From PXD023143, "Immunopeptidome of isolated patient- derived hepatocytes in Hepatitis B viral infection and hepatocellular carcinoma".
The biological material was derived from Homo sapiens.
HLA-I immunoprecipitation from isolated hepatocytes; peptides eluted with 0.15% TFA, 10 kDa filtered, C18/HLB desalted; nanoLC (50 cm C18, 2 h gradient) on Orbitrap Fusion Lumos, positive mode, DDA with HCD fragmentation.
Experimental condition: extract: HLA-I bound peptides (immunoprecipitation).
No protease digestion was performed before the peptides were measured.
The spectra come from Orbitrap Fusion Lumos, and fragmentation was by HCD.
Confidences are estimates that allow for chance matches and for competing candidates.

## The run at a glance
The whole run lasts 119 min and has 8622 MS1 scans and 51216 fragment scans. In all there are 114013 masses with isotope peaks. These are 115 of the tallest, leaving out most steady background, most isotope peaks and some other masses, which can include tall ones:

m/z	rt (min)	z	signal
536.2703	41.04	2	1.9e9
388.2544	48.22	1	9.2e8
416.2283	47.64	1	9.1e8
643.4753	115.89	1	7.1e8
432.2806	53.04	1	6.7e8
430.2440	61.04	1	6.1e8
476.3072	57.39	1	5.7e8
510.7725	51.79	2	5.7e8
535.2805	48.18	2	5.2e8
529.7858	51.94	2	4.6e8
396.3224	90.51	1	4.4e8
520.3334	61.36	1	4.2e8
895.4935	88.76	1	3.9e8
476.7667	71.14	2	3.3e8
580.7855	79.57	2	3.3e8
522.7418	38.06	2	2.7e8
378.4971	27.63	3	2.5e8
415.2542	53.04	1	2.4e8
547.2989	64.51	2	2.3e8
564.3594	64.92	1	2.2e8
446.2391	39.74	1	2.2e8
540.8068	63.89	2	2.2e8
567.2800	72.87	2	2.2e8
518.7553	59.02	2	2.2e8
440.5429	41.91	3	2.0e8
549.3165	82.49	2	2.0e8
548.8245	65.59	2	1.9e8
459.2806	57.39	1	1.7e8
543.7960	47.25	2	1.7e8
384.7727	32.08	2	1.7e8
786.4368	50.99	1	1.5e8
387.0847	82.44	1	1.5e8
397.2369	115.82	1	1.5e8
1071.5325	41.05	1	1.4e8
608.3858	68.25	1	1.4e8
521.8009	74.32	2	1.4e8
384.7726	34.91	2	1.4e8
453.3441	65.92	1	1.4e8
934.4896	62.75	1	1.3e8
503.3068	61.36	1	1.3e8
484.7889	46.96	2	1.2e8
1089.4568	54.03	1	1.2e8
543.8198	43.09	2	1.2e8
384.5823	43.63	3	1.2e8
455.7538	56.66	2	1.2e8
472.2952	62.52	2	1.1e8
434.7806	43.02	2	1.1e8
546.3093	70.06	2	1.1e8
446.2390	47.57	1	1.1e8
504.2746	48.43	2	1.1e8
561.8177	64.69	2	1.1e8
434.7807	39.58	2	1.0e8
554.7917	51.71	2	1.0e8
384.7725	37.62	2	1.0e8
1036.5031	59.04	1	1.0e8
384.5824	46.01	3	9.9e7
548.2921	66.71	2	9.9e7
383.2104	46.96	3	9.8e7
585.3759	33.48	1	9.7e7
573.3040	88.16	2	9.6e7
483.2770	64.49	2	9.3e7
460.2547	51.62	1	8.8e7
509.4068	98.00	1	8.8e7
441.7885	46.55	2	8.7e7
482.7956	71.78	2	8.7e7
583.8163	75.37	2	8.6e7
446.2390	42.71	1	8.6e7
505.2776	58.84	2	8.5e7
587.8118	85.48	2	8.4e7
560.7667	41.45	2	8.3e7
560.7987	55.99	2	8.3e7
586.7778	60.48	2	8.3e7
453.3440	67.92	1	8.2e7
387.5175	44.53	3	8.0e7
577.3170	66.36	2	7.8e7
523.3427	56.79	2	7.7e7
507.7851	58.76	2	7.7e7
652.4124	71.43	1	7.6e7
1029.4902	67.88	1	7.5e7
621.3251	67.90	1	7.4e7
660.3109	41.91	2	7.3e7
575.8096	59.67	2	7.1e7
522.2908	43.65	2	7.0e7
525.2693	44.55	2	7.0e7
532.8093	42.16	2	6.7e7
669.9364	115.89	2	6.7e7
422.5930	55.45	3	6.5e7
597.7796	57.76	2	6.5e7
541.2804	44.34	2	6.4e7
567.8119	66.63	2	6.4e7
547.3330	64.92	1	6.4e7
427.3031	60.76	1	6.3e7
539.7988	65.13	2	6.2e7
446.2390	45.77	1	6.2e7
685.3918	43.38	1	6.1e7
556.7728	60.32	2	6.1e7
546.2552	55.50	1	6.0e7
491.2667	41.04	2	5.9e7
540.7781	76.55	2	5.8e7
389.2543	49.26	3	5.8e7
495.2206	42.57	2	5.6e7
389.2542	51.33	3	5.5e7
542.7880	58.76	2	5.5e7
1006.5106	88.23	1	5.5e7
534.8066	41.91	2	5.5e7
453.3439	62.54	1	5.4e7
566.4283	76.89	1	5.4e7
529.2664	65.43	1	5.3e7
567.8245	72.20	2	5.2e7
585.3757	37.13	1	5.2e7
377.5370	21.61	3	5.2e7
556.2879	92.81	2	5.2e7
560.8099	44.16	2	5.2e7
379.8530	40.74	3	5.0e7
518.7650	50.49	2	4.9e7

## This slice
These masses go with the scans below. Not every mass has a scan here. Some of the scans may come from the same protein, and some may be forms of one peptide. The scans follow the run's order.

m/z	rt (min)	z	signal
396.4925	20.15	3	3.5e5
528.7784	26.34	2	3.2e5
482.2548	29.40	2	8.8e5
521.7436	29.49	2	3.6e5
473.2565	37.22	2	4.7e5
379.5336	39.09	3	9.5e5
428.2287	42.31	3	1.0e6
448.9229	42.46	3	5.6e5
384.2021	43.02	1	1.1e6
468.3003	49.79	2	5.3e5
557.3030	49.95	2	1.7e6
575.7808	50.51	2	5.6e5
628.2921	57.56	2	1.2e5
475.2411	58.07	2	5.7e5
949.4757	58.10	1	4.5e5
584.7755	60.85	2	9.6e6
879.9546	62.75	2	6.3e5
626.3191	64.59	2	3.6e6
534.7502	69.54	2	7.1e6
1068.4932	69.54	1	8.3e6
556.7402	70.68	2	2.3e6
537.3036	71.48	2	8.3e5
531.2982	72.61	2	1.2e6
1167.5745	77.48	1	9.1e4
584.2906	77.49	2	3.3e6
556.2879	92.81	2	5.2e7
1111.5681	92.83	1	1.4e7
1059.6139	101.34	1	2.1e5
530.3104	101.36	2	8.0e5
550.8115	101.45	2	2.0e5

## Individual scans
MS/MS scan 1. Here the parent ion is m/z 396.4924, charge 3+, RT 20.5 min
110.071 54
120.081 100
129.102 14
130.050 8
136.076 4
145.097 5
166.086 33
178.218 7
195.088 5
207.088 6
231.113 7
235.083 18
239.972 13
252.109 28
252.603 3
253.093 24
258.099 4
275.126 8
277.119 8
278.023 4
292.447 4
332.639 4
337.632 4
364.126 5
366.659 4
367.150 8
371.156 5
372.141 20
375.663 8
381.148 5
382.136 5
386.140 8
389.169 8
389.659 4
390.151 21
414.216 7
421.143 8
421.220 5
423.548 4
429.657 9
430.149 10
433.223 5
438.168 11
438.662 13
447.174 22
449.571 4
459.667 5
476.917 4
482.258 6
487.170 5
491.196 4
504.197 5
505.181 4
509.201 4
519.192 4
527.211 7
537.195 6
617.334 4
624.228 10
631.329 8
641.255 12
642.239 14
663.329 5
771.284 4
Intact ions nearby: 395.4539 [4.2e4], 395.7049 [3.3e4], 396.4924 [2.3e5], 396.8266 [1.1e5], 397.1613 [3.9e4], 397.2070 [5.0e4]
Fragment annotation: 166.086 -> y1 | 252.109 -> b2 | 389.169 -> b3 | 195.088 -> b3++ | 504.197 -> b4 | 252.603 -> b4++ | 641.255 -> b5 | 389.659 -> b6++ | 447.174 -> b7++ | 277.119 -> y2-H2O | 235.083 -> b2-NH3 | 371.156 -> b3-H2O | 372.141 -> b3-NH3 | 487.170 -> b4-NH3 | 624.228 -> b5-NH3 | 381.148 -> b6-NH3++ | 438.168 -> b7-H2O++ | 438.662 -> b7-NH3++ | 253.093 -> int HD | 275.126 -> int HH | 364.126 -> int HDE-H2O | 382.136 -> int HDE | 390.151 -> int HHD | 505.181 -> int DHHD | 519.192 -> int HHDE | 527.211 -> int HHDH | 110.071 -> H immonium | 120.081 -> F immonium
Leading candidate: NHHDHHDEF [0.99]
Source protein: Protein BEX3 (BEX3, Q00994)

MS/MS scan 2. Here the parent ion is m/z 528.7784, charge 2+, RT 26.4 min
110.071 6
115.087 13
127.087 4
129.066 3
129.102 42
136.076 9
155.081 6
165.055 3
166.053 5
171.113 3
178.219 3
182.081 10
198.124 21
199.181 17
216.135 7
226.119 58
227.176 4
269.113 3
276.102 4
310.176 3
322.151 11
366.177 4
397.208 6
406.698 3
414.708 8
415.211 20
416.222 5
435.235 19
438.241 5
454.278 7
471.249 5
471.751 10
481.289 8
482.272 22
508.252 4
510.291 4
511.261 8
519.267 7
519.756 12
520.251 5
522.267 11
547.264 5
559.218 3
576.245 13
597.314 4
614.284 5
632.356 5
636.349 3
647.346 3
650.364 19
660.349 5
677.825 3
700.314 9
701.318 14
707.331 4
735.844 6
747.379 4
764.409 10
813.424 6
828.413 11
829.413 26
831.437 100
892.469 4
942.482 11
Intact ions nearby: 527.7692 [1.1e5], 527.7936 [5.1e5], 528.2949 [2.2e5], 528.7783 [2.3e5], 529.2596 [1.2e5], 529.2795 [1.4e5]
Fragment annotation: 182.081 -> y1 | 310.176 -> y2 | 397.208 -> y3 | 510.291 -> y4 | 647.346 -> y5 | 831.437 -> y7 | 416.222 -> y7++ | 226.119 -> b2 | 547.264 -> b5 | 660.349 -> b6 | 747.379 -> b7 | 438.241 -> b8++ | 813.424 -> y7-H2O | 471.249 -> y8-H2O++ | 198.124 -> a2 | 519.267 -> a5 | 632.356 -> a6 | 322.151 -> int PSH | 435.235 -> int PSHI | 522.267 -> int PSHIS | 650.364 -> int PSHISK | 110.071 -> H immonium | 136.076 -> Y immonium
Leading candidate: PQPSHISKY [0.99]
Source protein: Fibronectin (FN1, P02751)

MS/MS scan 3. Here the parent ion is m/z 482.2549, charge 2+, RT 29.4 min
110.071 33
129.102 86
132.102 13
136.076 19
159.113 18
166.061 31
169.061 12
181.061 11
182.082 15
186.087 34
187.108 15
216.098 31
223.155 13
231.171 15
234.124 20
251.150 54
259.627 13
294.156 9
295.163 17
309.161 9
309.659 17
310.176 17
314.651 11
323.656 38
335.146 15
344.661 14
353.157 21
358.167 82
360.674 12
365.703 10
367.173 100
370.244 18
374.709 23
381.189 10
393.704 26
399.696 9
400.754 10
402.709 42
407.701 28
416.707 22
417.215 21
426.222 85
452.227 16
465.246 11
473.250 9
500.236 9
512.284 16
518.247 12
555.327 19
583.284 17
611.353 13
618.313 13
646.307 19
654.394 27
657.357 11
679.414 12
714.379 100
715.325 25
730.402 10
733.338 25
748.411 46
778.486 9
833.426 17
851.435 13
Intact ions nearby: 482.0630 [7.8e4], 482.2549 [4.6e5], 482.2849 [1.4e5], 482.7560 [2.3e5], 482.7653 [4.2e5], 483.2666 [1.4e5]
Fragment annotation: 132.102 -> y1 | 231.171 -> y2 | 512.284 -> y5 | 611.353 -> y6 | 748.411 -> y7 | 374.709 -> y7++ | 216.098 -> b2 | 353.157 -> b3 | 452.227 -> b4 | 646.307 -> b6 | 323.656 -> b6++ | 733.338 -> b7 | 367.173 -> b7++ | 416.707 -> b8++ | 730.402 -> y7-H2O | 365.703 -> y7-H2O++ | 335.146 -> b3-H2O | 314.651 -> b6-H2O++ | 715.325 -> b7-H2O | 358.167 -> b7-H2O++ | 407.701 -> b8-H2O++ | 618.313 -> a6 | 473.250 -> p-H2O++ | 159.113 -> int SV-CO | 187.108 -> int SV | 294.156 -> int HVG | 381.189 -> int VGHS | 110.071 -> H immonium
Leading candidate: SQHVGHSVL [0.99]
Source protein: Apolipoprotein B-100 (APOB, P04114)
Likely also present: GQVKAAVKY, charge 2, m/z 482.29; its peaks: 182.082 -> y1 | 186.087 -> b2 | 310.176 -> y2 | 555.327 -> b6 | 654.394 -> b7 | 679.414 -> y6 | 778.486 -> y7

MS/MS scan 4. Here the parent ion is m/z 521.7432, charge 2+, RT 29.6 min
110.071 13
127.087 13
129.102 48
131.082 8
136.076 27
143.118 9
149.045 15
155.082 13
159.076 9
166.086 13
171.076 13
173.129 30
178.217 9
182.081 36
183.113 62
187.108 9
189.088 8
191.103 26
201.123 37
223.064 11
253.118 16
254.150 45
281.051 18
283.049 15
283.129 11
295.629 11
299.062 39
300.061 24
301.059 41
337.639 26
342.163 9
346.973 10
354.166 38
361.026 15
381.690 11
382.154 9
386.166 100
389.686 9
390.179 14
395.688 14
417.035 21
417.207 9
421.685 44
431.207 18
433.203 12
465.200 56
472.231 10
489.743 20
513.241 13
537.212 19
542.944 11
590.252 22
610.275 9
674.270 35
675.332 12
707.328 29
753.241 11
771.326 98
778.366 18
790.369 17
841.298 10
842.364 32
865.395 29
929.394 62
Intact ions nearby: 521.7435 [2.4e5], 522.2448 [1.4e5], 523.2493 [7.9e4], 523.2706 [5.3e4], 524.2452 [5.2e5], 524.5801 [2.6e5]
Fragment annotation: 182.081 -> y1 | 253.118 -> y2 | 390.179 -> y3 | 537.212 -> y4 | 674.270 -> y5 | 337.639 -> y5++ | 771.326 -> y6 | 386.166 -> y6++ | 842.364 -> y7 | 421.685 -> y7++ | 929.394 -> y8 | 465.200 -> y8++ | 201.123 -> b2 | 790.369 -> b7 | 395.688 -> b7++ | 431.207 -> b8++ | 610.275 -> y5-CH4SO | 707.328 -> y6-CH4SO | 354.166 -> y6-CH4SO++ | 778.366 -> y7-CH4SO | 389.686 -> y7-CH4SO++ | 865.395 -> y8-CH4SO | 433.203 -> y8-CH4SO++ | 183.113 -> b2-H2O | 254.150 -> b3-H2O | 173.129 -> a2 | 489.743 -> p-CH4SO++ | 131.082 -> int SA-CO | 159.076 -> int SA | 382.154 -> int PHM[Oxidation] | 590.252 -> int PHM[Oxidation]HA | 110.071 -> H immonium | 136.076 -> Y immonium
Leading candidate: ISAPHM[Oxidation]HAY [0.99]
Source protein: Protein-L-isoaspartate(D-aspartate) O-methyltransferase (PCMT1, P22061)

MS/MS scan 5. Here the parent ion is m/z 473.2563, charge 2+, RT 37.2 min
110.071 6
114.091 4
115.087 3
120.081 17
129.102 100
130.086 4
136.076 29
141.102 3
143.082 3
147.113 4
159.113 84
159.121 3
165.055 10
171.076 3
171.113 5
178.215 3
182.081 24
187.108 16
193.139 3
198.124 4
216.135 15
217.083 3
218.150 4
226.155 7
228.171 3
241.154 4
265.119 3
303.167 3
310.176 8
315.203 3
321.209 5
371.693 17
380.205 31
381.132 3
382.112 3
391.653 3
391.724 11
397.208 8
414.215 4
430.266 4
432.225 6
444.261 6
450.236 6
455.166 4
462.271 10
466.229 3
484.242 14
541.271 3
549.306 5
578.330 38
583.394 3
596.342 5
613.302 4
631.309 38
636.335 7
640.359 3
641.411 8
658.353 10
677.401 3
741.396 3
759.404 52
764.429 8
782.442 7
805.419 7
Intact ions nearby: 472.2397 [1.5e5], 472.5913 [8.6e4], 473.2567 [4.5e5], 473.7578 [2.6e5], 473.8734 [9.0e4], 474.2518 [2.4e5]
Fragment annotation: 182.081 -> y1 | 310.176 -> y2 | 397.208 -> y3 | 484.242 -> y4 | 631.309 -> y5 | 759.404 -> y6 | 380.205 -> y6++ | 187.108 -> b2 | 315.203 -> b3 | 462.271 -> b4 | 549.306 -> b5 | 636.335 -> b6 | 764.429 -> b7 | 466.229 -> y4-H2O | 613.302 -> y5-H2O | 741.396 -> y6-H2O | 371.693 -> y6-NH3++ | 444.261 -> b4-H2O | 159.113 -> a2 | 198.124 -> int SK-H2O | 216.135 -> int SK | 228.171 -> int VK | 303.167 -> int SSK | 450.236 -> int KFSS | 120.081 -> F immonium | 136.076 -> Y immonium
Leading candidate: SVKFSSKY [0.99]
Source protein: Apolipoprotein B-100 (APOB, P04114)

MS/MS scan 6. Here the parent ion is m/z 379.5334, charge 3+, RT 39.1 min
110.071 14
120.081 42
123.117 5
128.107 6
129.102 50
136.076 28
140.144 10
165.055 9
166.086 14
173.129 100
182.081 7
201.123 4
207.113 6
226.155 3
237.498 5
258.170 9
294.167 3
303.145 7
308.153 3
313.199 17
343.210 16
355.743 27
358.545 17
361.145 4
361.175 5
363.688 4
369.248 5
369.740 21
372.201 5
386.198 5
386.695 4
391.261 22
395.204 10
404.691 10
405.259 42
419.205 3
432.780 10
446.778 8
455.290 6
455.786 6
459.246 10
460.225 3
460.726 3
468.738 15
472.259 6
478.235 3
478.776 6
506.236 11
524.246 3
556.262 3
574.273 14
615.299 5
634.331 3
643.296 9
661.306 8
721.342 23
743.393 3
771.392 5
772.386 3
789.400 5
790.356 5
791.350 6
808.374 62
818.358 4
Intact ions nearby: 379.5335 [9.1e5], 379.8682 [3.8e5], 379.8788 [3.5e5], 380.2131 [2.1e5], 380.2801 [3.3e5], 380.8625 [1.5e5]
Fragment annotation: 166.086 -> y1 | 303.145 -> y2 | 459.246 -> y3 | 574.273 -> y4 | 721.342 -> y5 | 361.175 -> y5++ | 808.374 -> y6 | 404.691 -> y6++ | 468.738 -> y7++ | 201.123 -> b2 | 556.262 -> y4-H2O | 790.356 -> y6-H2O | 791.350 -> y6-NH3 | 460.225 -> y7-NH3++ | 173.129 -> a2 | 294.167 -> int RH | 419.205 -> int FDR | 506.236 -> int SFDR | 110.071 -> H immonium | 120.081 -> F immonium | 460.726 -> y7-NH3++ iso1
Leading candidate: SIKSFDRHF [0.99]
Source protein: Apolipoprotein B-100 (APOB, P04114)

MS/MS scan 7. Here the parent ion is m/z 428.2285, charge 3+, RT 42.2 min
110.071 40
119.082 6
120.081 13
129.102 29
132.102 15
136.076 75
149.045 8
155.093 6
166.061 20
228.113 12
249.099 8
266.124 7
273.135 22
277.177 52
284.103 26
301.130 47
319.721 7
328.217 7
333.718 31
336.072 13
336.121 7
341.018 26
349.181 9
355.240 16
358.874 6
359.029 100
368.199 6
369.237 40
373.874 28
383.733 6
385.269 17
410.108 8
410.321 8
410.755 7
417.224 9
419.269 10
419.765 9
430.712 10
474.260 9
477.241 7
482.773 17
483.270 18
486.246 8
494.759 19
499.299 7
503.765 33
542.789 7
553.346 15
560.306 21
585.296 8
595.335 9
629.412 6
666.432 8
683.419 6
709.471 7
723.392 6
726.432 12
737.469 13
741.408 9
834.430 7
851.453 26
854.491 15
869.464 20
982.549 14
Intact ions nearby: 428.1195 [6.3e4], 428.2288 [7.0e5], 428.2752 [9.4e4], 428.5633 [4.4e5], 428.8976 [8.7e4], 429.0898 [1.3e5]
Fragment annotation: 132.102 -> y1 | 726.432 -> y5 | 854.491 -> y6 | 982.549 -> y7 | 560.306 -> y8++ | 373.874 -> y8+++ | 301.130 -> b2 | 430.712 -> b6++ | 483.270 -> y7-NH3++ | 273.135 -> a2 | 595.335 -> int FRYK | 110.071 -> H immonium | 120.081 -> F immonium | 136.076 -> Y immonium
Leading candidate: YHQQFRYKL [0.99]
Source protein: Apolipoprotein B-100 (APOB, P04114)

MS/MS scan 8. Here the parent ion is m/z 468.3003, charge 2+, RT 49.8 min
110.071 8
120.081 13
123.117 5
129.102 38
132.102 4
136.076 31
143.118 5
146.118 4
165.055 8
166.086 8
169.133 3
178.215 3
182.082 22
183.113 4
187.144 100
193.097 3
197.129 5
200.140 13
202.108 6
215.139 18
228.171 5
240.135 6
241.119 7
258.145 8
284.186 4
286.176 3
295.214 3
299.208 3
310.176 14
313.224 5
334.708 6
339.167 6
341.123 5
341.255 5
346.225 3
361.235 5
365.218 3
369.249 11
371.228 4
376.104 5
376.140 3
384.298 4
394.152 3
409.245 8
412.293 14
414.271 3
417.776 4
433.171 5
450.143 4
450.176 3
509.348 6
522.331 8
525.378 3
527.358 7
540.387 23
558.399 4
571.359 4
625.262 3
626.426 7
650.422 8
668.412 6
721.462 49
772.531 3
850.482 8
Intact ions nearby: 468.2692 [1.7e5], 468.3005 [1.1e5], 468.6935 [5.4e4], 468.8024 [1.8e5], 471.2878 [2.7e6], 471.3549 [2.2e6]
Fragment annotation: 182.082 -> y1 | 310.176 -> y2 | 409.245 -> y3 | 522.331 -> y4 | 650.422 -> y5 | 721.462 -> y6 | 361.235 -> y6++ | 417.776 -> y7++ | 215.139 -> b2 | 286.176 -> b3 | 414.271 -> b4 | 527.358 -> b5 | 626.426 -> b6 | 197.129 -> b2-H2O | 509.348 -> b5-H2O | 369.249 -> b7-NH3++ | 187.144 -> a2 | 200.140 -> int AK | 228.171 -> int VK | 313.224 -> int IAK | 341.255 -> int KLV | 412.293 -> int AKLV | 136.076 -> Y immonium
Leading candidate: TIAKLVKY [0.99]
Source protein: Glutamine--fructose-6-phosphate aminotransferase [isomerizing] 1 (GFPT1, Q06210)

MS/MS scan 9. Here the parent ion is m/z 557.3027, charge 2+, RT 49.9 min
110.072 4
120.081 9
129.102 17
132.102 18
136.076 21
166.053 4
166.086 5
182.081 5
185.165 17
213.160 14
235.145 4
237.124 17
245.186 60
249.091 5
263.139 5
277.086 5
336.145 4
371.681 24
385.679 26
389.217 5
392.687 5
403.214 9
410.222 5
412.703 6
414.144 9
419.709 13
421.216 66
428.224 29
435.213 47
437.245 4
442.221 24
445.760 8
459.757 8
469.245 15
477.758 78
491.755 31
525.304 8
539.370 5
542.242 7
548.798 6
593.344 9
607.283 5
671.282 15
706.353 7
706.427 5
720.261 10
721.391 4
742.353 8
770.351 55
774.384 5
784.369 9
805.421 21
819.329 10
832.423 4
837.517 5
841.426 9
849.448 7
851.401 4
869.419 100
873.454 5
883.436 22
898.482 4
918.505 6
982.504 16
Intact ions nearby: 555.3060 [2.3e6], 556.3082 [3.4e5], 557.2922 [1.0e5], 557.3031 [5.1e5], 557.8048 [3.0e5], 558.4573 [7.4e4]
Fragment annotation: 132.102 -> y1 | 245.186 -> y2 | 837.517 -> y7 | 277.086 -> b2 | 414.144 -> b3 | 542.242 -> b4 | 671.282 -> b5 | 336.145 -> b5++ | 770.351 -> b6 | 385.679 -> b6++ | 869.419 -> b7 | 435.213 -> b7++ | 982.504 -> b8 | 491.755 -> b8++ | 607.283 -> b5-CH4SO | 706.353 -> b6-CH4SO | 805.421 -> b7-CH4SO | 851.401 -> b7-H2O | 918.505 -> b8-CH4SO | 249.091 -> a2 | 742.353 -> a6 | 841.426 -> a7 | 525.304 -> p-CH4SO++ | 185.165 -> int VL-CO | 213.160 -> int VL | 110.072 -> H immonium
Leading candidate: M[Oxidation]EHKEVVLL [0.99]
Source protein: Plasminogen (PLG, P00747) (or a close relative)

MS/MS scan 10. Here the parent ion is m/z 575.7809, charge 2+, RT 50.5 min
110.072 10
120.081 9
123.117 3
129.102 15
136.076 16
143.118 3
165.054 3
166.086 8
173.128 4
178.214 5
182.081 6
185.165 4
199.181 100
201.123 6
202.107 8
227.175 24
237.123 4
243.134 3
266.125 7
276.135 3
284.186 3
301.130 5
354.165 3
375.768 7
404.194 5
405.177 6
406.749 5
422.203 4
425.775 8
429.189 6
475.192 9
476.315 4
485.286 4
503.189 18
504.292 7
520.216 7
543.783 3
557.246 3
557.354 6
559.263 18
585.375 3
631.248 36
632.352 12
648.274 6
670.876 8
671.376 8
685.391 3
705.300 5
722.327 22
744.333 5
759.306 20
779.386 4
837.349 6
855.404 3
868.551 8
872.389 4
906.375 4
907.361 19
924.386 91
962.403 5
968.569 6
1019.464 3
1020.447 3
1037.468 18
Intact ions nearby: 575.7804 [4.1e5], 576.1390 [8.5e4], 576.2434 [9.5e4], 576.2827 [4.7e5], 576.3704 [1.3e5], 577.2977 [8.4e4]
Fragment annotation: 166.086 -> y1 | 422.203 -> y3 | 559.263 -> y4 | 722.327 -> y5 | 837.349 -> y6 | 924.386 -> y7 | 1037.468 -> y8 | 227.175 -> b2 | 276.135 -> y2-H2O | 404.194 -> y3-H2O | 405.177 -> y3-NH3 | 705.300 -> y5-NH3 | 906.375 -> y7-H2O | 907.361 -> y7-NH3 | 1019.464 -> y8-H2O | 1020.447 -> y8-NH3 | 199.181 -> a2 | 173.128 -> int IS-CO | 201.123 -> int IS | 266.125 -> int HQ | 301.130 -> int YH | 429.189 -> int YHQ | 503.189 -> int SDYH | 557.246 -> int YHQQ | 110.072 -> H immonium | 120.081 -> F immonium | 136.076 -> Y immonium
Leading candidate: IISDYHQQF [0.99]
Source protein: Apolipoprotein B-100 (APOB, P04114)

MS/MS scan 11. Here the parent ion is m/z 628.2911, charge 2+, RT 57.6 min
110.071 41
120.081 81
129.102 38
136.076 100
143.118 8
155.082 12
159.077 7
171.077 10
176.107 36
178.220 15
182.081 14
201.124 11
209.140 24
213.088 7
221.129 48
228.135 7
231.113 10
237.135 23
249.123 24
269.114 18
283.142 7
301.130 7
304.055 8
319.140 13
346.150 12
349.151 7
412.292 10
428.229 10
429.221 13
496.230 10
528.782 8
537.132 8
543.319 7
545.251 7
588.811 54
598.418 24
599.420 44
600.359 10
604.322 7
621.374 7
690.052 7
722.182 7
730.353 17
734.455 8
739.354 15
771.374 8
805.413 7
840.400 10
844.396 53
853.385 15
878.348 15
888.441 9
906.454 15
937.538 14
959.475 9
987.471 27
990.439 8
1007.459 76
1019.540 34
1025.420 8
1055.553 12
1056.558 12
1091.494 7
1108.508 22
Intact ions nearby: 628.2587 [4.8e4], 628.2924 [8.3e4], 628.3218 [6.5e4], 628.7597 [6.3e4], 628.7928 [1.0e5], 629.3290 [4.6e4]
Fragment annotation: 269.114 -> y2 | 730.353 -> y6 | 844.396 -> y7 | 1007.459 -> y8 | 1108.508 -> y9 | 249.123 -> b2 | 739.354 -> b6 | 840.400 -> b7 | 987.471 -> b8 | 990.439 -> y8-NH3 | 231.113 -> b2-H2O | 221.129 -> a2 | 959.475 -> a8 | 429.221 -> int NGRT | 120.081 -> F immonium | 136.076 -> Y immonium
Leading candidate: FTYNGRTFYS [0.99]
Source protein: Fibronectin (FN1, P02751)

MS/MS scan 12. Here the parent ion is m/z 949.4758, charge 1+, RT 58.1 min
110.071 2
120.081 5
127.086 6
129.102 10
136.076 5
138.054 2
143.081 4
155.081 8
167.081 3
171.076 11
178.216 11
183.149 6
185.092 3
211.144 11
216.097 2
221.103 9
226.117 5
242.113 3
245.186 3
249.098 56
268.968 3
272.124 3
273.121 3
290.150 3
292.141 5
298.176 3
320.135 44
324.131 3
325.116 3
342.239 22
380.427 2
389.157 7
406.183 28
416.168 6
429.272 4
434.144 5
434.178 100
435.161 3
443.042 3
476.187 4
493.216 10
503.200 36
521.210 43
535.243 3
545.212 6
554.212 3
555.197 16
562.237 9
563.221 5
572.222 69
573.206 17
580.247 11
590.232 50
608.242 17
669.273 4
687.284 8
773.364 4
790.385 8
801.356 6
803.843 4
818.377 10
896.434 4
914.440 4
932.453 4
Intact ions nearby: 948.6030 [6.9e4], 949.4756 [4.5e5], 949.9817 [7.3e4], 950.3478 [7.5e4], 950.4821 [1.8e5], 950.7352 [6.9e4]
Fragment annotation: 245.186 -> y2 | 342.239 -> y3 | 429.272 -> y4 | 249.098 -> b2 | 320.135 -> b3 | 434.178 -> b4 | 521.210 -> b5 | 608.242 -> b6 | 818.377 -> b8 | 416.168 -> b4-H2O | 503.200 -> b5-H2O | 590.232 -> b6-H2O | 687.284 -> b7-H2O | 801.356 -> b8-NH3 | 221.103 -> a2 | 292.141 -> a3 | 406.183 -> a4 | 493.216 -> a5 | 580.247 -> a6 | 790.385 -> a8 | 932.453 -> p-NH3 | 167.081 -> int SP-H2O | 183.149 -> int PL-CO | 185.092 -> int SP | 211.144 -> int PL | 272.124 -> int SSP | 273.121 -> int ANS | 298.176 -> int SPL | 110.071 -> H immonium
Leading candidate: [Gln->pyro-Glu]-QHANSSPLL [0.99]
Source protein: Roundabout homolog 4 (ROBO4, Q8WZ75)

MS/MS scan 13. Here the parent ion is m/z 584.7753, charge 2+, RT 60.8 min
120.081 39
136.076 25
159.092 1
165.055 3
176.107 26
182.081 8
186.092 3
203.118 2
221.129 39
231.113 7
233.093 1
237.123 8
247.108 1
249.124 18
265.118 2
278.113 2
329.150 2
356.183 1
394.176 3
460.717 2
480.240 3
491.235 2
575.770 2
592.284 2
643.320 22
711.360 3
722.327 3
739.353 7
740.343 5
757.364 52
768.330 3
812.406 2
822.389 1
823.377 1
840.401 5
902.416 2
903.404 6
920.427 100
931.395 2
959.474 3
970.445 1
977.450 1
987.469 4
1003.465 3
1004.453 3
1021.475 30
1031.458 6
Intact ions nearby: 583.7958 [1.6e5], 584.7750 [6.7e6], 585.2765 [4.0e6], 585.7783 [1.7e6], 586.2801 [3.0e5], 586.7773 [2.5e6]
Compared with scan 11, this peptide measures about 87.03 Da lighter. Recurring here: scan 11's b2, b6, b7 and b8. Shifted by that mass: scan 11's y2 to 182.081 (y1 here), y6 to 643.320 (y5 here), y7 to 757.364 (y6 here), y8 to 920.427 (y7 here), y9 to 1021.475 (y8 here).
Fragment annotation: 182.081 -> y1 | 329.150 -> y2 | 643.320 -> y5 | 757.364 -> y6 | 920.427 -> y7 | 460.717 -> y7++ | 1021.475 -> y8 | 249.124 -> b2 | 739.353 -> b6 | 840.401 -> b7 | 987.469 -> b8 | 740.343 -> y6-NH3 | 902.416 -> y7-H2O | 903.404 -> y7-NH3 | 1003.465 -> y8-H2O | 1004.453 -> y8-NH3 | 231.113 -> b2-H2O | 394.176 -> b3-H2O | 722.327 -> b6-NH3 | 822.389 -> b7-H2O | 823.377 -> b7-NH3 | 970.445 -> b8-NH3 | 221.129 -> a2 | 711.360 -> a6 | 812.406 -> a7 | 959.474 -> a8 | 575.770 -> p-H2O++ | 237.123 -> int TY-CO | 247.108 -> int TY-H2O | 265.118 -> int TY | 278.113 -> int YN | 491.235 -> int YNGR | 120.081 -> F immonium | 136.076 -> Y immonium
Leading candidate: FTYNGRTFY [0.99]
Source protein: Fibronectin (FN1, P02751)

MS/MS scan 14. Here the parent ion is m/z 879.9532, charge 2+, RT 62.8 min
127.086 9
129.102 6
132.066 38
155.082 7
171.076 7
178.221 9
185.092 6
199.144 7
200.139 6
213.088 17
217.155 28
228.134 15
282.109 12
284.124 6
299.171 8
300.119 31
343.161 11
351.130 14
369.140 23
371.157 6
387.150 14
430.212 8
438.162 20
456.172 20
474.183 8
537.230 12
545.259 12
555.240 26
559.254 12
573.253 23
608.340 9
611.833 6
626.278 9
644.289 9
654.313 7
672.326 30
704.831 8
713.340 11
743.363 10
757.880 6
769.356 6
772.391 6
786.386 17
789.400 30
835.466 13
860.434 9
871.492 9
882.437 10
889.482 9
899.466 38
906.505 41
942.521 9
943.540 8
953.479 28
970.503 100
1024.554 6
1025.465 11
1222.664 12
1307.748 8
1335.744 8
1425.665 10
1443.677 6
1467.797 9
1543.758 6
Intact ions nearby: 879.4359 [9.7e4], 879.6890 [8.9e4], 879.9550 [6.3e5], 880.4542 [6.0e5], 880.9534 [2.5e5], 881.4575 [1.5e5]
Fragment annotation: 217.155 -> y2 | 789.400 -> y8 | 860.434 -> y9 | 155.082 -> b2 | 430.212 -> b4 | 559.254 -> b5 | 786.386 -> b7 | 899.466 -> b8 | 970.503 -> b9 | 1443.677 -> b14 | 199.144 -> y2-H2O | 608.340 -> b6-CH4SO | 769.356 -> b7-NH3 | 835.466 -> b8-CH4SO | 882.437 -> b8-NH3 | 906.505 -> b9-CH4SO | 953.479 -> b9-NH3 | 1425.665 -> b14-H2O | 713.340 -> b14-H2O++ | 127.086 -> a2 | 282.109 -> int PDS-H2O | 284.124 -> int APD | 299.171 -> int NLA | 300.119 -> int PDS | 371.157 -> int APDS | 387.150 -> int PDSS | 474.183 -> int PDSSS | 573.253 -> int PDSSSV
Leading candidate: GPM[Oxidation]KEINLAPDSSSVVV [0.99]
Source protein: Fibronectin (FN1, P02751)

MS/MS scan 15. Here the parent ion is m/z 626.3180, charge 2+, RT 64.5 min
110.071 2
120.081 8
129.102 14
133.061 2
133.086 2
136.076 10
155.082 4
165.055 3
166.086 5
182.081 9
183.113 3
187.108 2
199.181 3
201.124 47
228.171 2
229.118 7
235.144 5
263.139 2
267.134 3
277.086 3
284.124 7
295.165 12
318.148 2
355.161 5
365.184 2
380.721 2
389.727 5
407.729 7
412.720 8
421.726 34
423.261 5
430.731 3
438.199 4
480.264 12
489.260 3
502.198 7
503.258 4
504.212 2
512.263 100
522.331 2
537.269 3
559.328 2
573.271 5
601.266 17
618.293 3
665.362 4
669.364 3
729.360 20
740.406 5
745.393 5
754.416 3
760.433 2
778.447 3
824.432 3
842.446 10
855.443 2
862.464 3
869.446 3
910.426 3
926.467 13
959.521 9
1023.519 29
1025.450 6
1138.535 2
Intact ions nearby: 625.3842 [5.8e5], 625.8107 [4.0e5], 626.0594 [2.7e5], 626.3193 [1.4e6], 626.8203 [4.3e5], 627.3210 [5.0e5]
Fragment annotation: 182.081 -> y1 | 295.165 -> y2 | 423.261 -> y3 | 522.331 -> y4 | 669.364 -> y5 | 740.406 -> y6 | 869.446 -> y7 | 926.467 -> y8 | 1023.519 -> y9 | 512.263 -> y9++ | 229.118 -> b2 | 862.464 -> y8-CH4SO | 959.521 -> y9-CH4SO | 480.264 -> y9-CH4SO++ | 503.258 -> y9-H2O++ | 365.184 -> b4-H2O | 201.124 -> a2 | 155.082 -> int PG | 228.171 -> int VK | 284.124 -> int PGE | 318.148 -> int AM[Oxidation]V | 355.161 -> int PGEA | 502.198 -> int PGEAM[Oxidation] | 601.266 -> int PGEAM[Oxidation]V | 136.076 -> Y immonium
Leading candidate: DIPGEAM[Oxidation]VKLY [0.99]
Source protein: Casein kinase II subunit beta (CSNK2B, P67870)

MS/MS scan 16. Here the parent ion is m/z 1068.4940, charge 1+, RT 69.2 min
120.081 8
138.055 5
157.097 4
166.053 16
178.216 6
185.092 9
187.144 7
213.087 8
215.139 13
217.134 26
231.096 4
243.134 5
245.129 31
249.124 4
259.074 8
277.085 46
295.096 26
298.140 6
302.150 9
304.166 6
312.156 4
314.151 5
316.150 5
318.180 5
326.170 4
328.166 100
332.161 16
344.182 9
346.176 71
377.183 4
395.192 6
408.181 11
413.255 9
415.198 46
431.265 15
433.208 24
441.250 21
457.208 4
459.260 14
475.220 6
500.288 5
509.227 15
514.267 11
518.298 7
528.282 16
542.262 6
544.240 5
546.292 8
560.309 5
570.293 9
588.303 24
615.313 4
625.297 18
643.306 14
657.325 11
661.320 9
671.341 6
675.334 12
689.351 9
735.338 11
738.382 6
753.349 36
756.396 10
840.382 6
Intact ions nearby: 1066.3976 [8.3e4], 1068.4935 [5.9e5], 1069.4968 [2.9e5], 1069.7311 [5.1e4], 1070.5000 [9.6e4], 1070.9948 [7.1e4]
Fragment annotation: 166.053 -> y1 | 295.096 -> y2 | 408.181 -> y3 | 509.227 -> y4 | 753.349 -> y6 | 840.382 -> y7 | 316.150 -> b3 | 661.320 -> b6 | 231.096 -> y2-CH4SO | 277.085 -> y2-H2O | 344.182 -> y3-CH4SO | 689.351 -> y6-CH4SO | 735.338 -> y6-H2O | 395.192 -> b4-H2O | 542.262 -> b5-H2O | 643.306 -> b6-H2O | 756.396 -> b7-H2O | 314.151 -> int SPF-H2O | 328.166 -> int PFT-H2O | 332.161 -> int SPF | 346.176 -> int PFT | 433.208 -> int SPFT | 459.260 -> int PFTI | 588.303 -> int PFTIE | 120.081 -> F immonium
Leading candidate: EVSPFTIEM[Oxidation] [0.99]
Source protein: Apolipoprotein B-100 (APOB, P04114)

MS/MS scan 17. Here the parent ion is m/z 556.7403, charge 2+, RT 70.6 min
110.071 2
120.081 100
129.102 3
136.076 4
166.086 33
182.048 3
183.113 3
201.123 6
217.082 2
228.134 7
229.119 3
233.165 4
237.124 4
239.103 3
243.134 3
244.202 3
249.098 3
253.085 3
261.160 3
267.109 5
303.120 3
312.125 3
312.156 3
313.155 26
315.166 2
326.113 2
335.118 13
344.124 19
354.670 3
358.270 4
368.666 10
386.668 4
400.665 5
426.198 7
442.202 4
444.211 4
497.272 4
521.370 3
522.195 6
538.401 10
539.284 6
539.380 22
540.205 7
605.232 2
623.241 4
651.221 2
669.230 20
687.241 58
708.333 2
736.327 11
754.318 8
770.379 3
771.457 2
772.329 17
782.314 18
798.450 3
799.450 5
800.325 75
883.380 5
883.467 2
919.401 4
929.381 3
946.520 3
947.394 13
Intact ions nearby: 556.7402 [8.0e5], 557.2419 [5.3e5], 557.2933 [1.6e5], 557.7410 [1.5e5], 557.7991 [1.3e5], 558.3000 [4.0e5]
Fragment annotation: 166.086 -> y1 | 313.155 -> y2 | 267.109 -> b2 | 540.205 -> b5 | 687.241 -> b6 | 344.124 -> b6++ | 800.325 -> b7 | 400.665 -> b7++ | 947.394 -> b8 | 249.098 -> b2-H2O | 522.195 -> b5-H2O | 623.241 -> b6-CH4SO | 669.230 -> b6-H2O | 335.118 -> b6-H2O++ | 736.327 -> b7-CH4SO | 782.314 -> b7-H2O | 929.381 -> b8-H2O | 772.329 -> a7 | 919.401 -> a8 | 217.082 -> int SE | 233.165 -> int LF-CO | 261.160 -> int LF | 110.071 -> H immonium | 120.081 -> F immonium
Leading candidate: EHGSEM[Oxidation]LFF [0.99]
Source protein: Apolipoprotein B-100 (APOB, P04114)

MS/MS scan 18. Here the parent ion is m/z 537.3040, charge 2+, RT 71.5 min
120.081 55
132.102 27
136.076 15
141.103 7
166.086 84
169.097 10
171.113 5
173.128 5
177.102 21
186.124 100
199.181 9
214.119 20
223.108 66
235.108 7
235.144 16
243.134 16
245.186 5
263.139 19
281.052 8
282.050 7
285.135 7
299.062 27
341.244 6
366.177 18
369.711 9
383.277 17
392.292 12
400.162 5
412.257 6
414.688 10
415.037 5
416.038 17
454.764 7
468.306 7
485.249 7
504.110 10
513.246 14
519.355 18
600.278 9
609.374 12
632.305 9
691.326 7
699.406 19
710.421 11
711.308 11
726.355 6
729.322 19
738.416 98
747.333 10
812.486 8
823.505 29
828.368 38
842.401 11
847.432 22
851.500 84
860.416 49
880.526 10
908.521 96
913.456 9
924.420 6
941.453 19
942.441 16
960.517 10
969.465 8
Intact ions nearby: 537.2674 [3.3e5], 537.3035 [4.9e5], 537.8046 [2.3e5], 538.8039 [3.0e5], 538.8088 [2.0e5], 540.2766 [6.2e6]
Fragment annotation: 166.086 -> y1 | 223.108 -> y2 | 691.326 -> y6 | 847.432 -> y7 | 960.517 -> y8 | 383.277 -> b3 | 609.374 -> b5 | 738.416 -> b6 | 369.711 -> b6++ | 851.500 -> b7 | 908.521 -> b8 | 454.764 -> b8++ | 199.181 -> a2 | 710.421 -> a6 | 823.505 -> a7 | 880.526 -> a8 | 171.113 -> int LG | 243.134 -> int EL | 120.081 -> F immonium
Leading candidate: ILRPEELGF [0.99]
Source protein: ATP-dependent RNA helicase DDX18 (DDX18, Q9NVP1)
Likely also present: NVLDHFSEL, charge 2, m/z 537.27; its peaks: 132.102 -> y1 | 214.119 -> b2 | 632.305 -> y5 | 726.355 -> b6 | 747.333 -> y6 | 860.416 -> y7

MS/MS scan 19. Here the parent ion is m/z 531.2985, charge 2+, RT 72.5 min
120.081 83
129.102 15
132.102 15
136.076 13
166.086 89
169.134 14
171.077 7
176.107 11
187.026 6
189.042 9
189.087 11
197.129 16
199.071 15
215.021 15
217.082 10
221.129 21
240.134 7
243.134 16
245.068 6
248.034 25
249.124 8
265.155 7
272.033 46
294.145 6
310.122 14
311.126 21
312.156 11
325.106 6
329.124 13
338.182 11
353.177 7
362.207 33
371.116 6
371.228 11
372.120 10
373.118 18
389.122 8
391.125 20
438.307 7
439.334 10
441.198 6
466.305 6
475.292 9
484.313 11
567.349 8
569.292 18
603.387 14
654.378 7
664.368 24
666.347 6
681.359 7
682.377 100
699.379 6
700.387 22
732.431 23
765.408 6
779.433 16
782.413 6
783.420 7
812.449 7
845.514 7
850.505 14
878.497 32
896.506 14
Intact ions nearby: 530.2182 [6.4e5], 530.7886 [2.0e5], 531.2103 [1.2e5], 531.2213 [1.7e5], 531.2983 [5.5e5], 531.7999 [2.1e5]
Fragment annotation: 166.086 -> y1 | 265.155 -> y2 | 362.207 -> y3 | 475.292 -> y4 | 603.387 -> y5 | 732.431 -> y6 | 845.514 -> y7 | 217.082 -> b2 | 700.387 -> b6 | 896.506 -> b8 | 199.071 -> b2-H2O | 312.156 -> b3-H2O | 441.198 -> b4-H2O | 569.292 -> b5-H2O | 682.377 -> b6-H2O | 779.433 -> b7-H2O | 878.497 -> b8-H2O | 189.087 -> a2 | 169.134 -> int PV-CO | 197.129 -> int PV | 243.134 -> int IE | 371.228 -> int IEK | 438.307 -> int KLPV | 484.313 -> int IEKL | 120.081 -> F immonium
Leading candidate: ESIEKLPVF [0.99]
Source protein: [Pyruvate dehydrogenase (acetyl-transferring)] kinase isozyme 4, mitochondrial (PDK4, Q16654)

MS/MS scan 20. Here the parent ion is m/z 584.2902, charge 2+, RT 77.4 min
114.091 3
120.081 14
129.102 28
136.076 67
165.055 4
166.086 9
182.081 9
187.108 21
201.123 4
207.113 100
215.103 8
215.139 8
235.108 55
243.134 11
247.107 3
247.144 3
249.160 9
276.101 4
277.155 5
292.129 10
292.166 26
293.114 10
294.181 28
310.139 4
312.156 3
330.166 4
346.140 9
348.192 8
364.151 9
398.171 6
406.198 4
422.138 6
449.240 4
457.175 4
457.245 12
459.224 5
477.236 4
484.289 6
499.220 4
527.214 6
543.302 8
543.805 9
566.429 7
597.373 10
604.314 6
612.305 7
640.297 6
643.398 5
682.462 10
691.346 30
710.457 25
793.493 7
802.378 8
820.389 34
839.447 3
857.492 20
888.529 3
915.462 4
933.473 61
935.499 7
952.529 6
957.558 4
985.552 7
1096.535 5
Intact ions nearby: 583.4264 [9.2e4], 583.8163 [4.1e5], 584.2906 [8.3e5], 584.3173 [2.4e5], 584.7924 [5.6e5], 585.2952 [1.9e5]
Fragment annotation: 166.086 -> y1 | 294.181 -> y2 | 457.245 -> y3 | 604.314 -> y4 | 691.346 -> y5 | 820.389 -> y6 | 933.473 -> y7 | 1096.535 -> y8 | 235.108 -> b2 | 348.192 -> b3 | 477.236 -> b4 | 277.155 -> y2-NH3 | 802.378 -> y6-H2O | 915.462 -> y7-H2O | 459.224 -> b4-H2O | 207.113 -> a2 | 449.240 -> a4 | 215.139 -> int LE-CO | 243.134 -> int LE | 292.166 -> int YK | 312.156 -> int LES-H2O | 330.166 -> int LES | 346.140 -> int ESF-H2O | 364.151 -> int ESF | 398.171 -> int SFY | 406.198 -> int YLE | 527.214 -> int ESFY | 120.081 -> F immonium | 136.076 -> Y immonium
Leading candidate: AYLESFYKF [0.99]
Source protein: V-type proton ATPase subunit d 1 (ATP6V0D1, P61421)
Likely also present: DVIRLIM[Oxidation]QY, charge 2, m/z 583.82; its peaks: 182.081 -> y1 | 215.103 -> b2 | 310.139 -> y2 | 457.175 -> y3 | 484.289 -> b4 | 597.373 -> b5 | 710.457 -> b6 | 839.447 -> y6 | 857.492 -> b7 | 952.529 -> y7 | 985.552 -> b8

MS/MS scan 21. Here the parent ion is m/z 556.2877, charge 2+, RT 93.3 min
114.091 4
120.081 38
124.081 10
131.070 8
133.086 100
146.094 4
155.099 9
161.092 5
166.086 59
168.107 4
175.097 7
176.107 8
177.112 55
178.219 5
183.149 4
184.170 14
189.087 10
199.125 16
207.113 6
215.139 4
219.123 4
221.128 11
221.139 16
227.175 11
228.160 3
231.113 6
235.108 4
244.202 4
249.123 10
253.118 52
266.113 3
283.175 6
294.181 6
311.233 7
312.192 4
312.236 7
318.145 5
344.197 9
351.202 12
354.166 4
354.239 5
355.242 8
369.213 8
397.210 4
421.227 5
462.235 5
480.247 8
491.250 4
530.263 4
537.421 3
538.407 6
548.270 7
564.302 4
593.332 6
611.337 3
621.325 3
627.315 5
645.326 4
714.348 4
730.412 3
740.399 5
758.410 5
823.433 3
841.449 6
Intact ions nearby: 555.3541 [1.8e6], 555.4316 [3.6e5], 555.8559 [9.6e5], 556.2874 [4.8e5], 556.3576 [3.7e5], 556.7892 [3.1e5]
Fragment annotation: 166.086 -> y1 | 253.118 -> y2 | 354.166 -> y3 | 564.302 -> y5 | 621.325 -> y6 | 249.123 -> b2 | 491.250 -> b4 | 548.270 -> b5 | 645.326 -> b6 | 758.410 -> b7 | 235.108 -> y2-H2O | 231.113 -> b2-H2O | 344.197 -> b3-H2O | 530.263 -> b5-H2O | 627.315 -> b6-H2O | 740.399 -> b7-H2O | 841.449 -> b8-H2O | 221.128 -> a2 | 730.412 -> a7 | 294.181 -> int PLT-H2O | 312.192 -> int PLT | 369.213 -> int GPLT | 397.210 -> int IEGP | 120.081 -> F immonium
Leading candidate: FTIEGPLTSF [0.99]
Source protein: Apolipoprotein B-100 (APOB, P04114)

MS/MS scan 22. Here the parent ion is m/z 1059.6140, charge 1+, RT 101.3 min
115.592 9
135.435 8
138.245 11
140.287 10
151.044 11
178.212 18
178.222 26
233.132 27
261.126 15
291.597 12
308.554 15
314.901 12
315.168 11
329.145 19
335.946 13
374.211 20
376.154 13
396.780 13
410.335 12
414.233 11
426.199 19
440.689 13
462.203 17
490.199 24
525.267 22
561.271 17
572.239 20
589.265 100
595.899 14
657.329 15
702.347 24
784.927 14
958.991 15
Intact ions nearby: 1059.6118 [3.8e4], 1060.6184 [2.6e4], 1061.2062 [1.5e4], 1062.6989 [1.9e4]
Fragment annotation: 261.126 -> b2 | 376.154 -> b3 | 490.199 -> b4 | 589.265 -> b5 | 702.347 -> b6 | 426.199 -> b4-CH4SO | 525.267 -> b5-CH4SO | 572.239 -> b5-NH3 | 233.132 -> a2 | 462.203 -> a4 | 561.271 -> a5 | 329.145 -> int DNV
Leading candidate: M[Oxidation]IDNVILLI [0.99]
Source protein: V-type proton ATPase subunit d 1 (ATP6V0D1, P61421)

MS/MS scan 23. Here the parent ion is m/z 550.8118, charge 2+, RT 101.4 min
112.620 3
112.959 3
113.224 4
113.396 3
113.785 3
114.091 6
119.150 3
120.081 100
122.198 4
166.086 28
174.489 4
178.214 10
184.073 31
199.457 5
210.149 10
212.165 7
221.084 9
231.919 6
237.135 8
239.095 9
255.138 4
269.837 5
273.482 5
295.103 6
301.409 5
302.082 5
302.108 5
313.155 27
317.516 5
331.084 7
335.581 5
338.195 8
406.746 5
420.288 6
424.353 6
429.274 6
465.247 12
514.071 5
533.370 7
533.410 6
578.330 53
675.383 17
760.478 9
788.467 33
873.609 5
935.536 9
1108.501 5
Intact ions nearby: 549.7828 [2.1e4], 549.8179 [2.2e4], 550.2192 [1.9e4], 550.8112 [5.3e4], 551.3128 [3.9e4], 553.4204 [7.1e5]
Fragment annotation: 166.086 -> y1 | 313.155 -> y2 | 237.135 -> b2 | 465.247 -> b4 | 578.330 -> b5 | 675.383 -> b6 | 338.195 -> b6++ | 788.467 -> b7 | 935.536 -> b8 | 120.081 -> F immonium
Leading candidate: VHIDLPLFF [0.99]
Source protein: BRISC and BRCA1-A complex member 2 (BABAM2, Q9NXR7)

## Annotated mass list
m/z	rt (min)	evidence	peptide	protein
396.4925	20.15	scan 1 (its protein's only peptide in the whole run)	NHHDHHDEF	BEX3 (rests on one peptide)
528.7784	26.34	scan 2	PQPSHISKY	FN1
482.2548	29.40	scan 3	SQHVGHSVL	APOB
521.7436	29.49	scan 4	ISAPHM[Oxidation]HAY	PCMT1
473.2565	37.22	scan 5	SVKFSSKY	APOB
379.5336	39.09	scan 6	SIKSFDRHF	APOB
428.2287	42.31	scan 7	YHQQFRYKL	APOB
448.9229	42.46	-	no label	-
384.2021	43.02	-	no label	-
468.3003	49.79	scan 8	TIAKLVKY	GFPT1
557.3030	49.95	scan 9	M[Oxidation]EHKEVVLL	PLG (or a close relative)
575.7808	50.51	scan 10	IISDYHQQF	APOB
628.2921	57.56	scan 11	FTYNGRTFYS	FN1
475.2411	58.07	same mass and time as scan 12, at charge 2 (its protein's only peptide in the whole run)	[Gln->pyro-Glu]-QHANSSPLL	ROBO4 (rests on one peptide)
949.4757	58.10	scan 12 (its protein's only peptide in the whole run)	[Gln->pyro-Glu]-QHANSSPLL	ROBO4 (rests on one peptide)
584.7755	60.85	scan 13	FTYNGRTFY	FN1
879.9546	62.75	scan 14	GPM[Oxidation]KEINLAPDSSSVVV	FN1
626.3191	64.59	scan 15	DIPGEAM[Oxidation]VKLY	CSNK2B
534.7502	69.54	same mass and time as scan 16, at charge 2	EVSPFTIEM[Oxidation]	APOB
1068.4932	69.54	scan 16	EVSPFTIEM[Oxidation]	APOB
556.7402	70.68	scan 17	EHGSEM[Oxidation]LFF	APOB
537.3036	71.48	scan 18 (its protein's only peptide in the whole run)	ILRPEELGF	DDX18 (rests on one peptide)
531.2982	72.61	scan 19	ESIEKLPVF	PDK4
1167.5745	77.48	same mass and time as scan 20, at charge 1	AYLESFYKF	ATP6V0D1
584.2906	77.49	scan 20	AYLESFYKF	ATP6V0D1
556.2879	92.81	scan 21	FTIEGPLTSF	APOB
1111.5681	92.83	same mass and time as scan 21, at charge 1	FTIEGPLTSF	APOB
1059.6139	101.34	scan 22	M[Oxidation]IDNVILLI	ATP6V0D1
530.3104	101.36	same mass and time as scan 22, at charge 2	M[Oxidation]IDNVILLI	ATP6V0D1
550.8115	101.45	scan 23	VHIDLPLFF	BABAM2

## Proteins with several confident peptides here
- Scans 2, 11, 13 and 14: 4 peptides of Fibronectin (FN1, P02751). These scans cover residues 364-373, 633-641 and 1854-1870 of its 2477 residues.
- Scans 3, 5, 6, 7, 10, 16, 17 and 21: 8 peptides of Apolipoprotein B-100 (APOB, P04114). These scans cover residues 2827-2834, 2838-2846, 2948-2957, 2994-3002, 3200-3208, 3259-3267 and 4487-4499 of its 4563 residues.
- Scans 20 and 22: 2 peptides of V-type proton ATPase subunit d 1 (ATP6V0D1, P61421). These scans cover residues 105-113 and 188-196 of its 351 residues.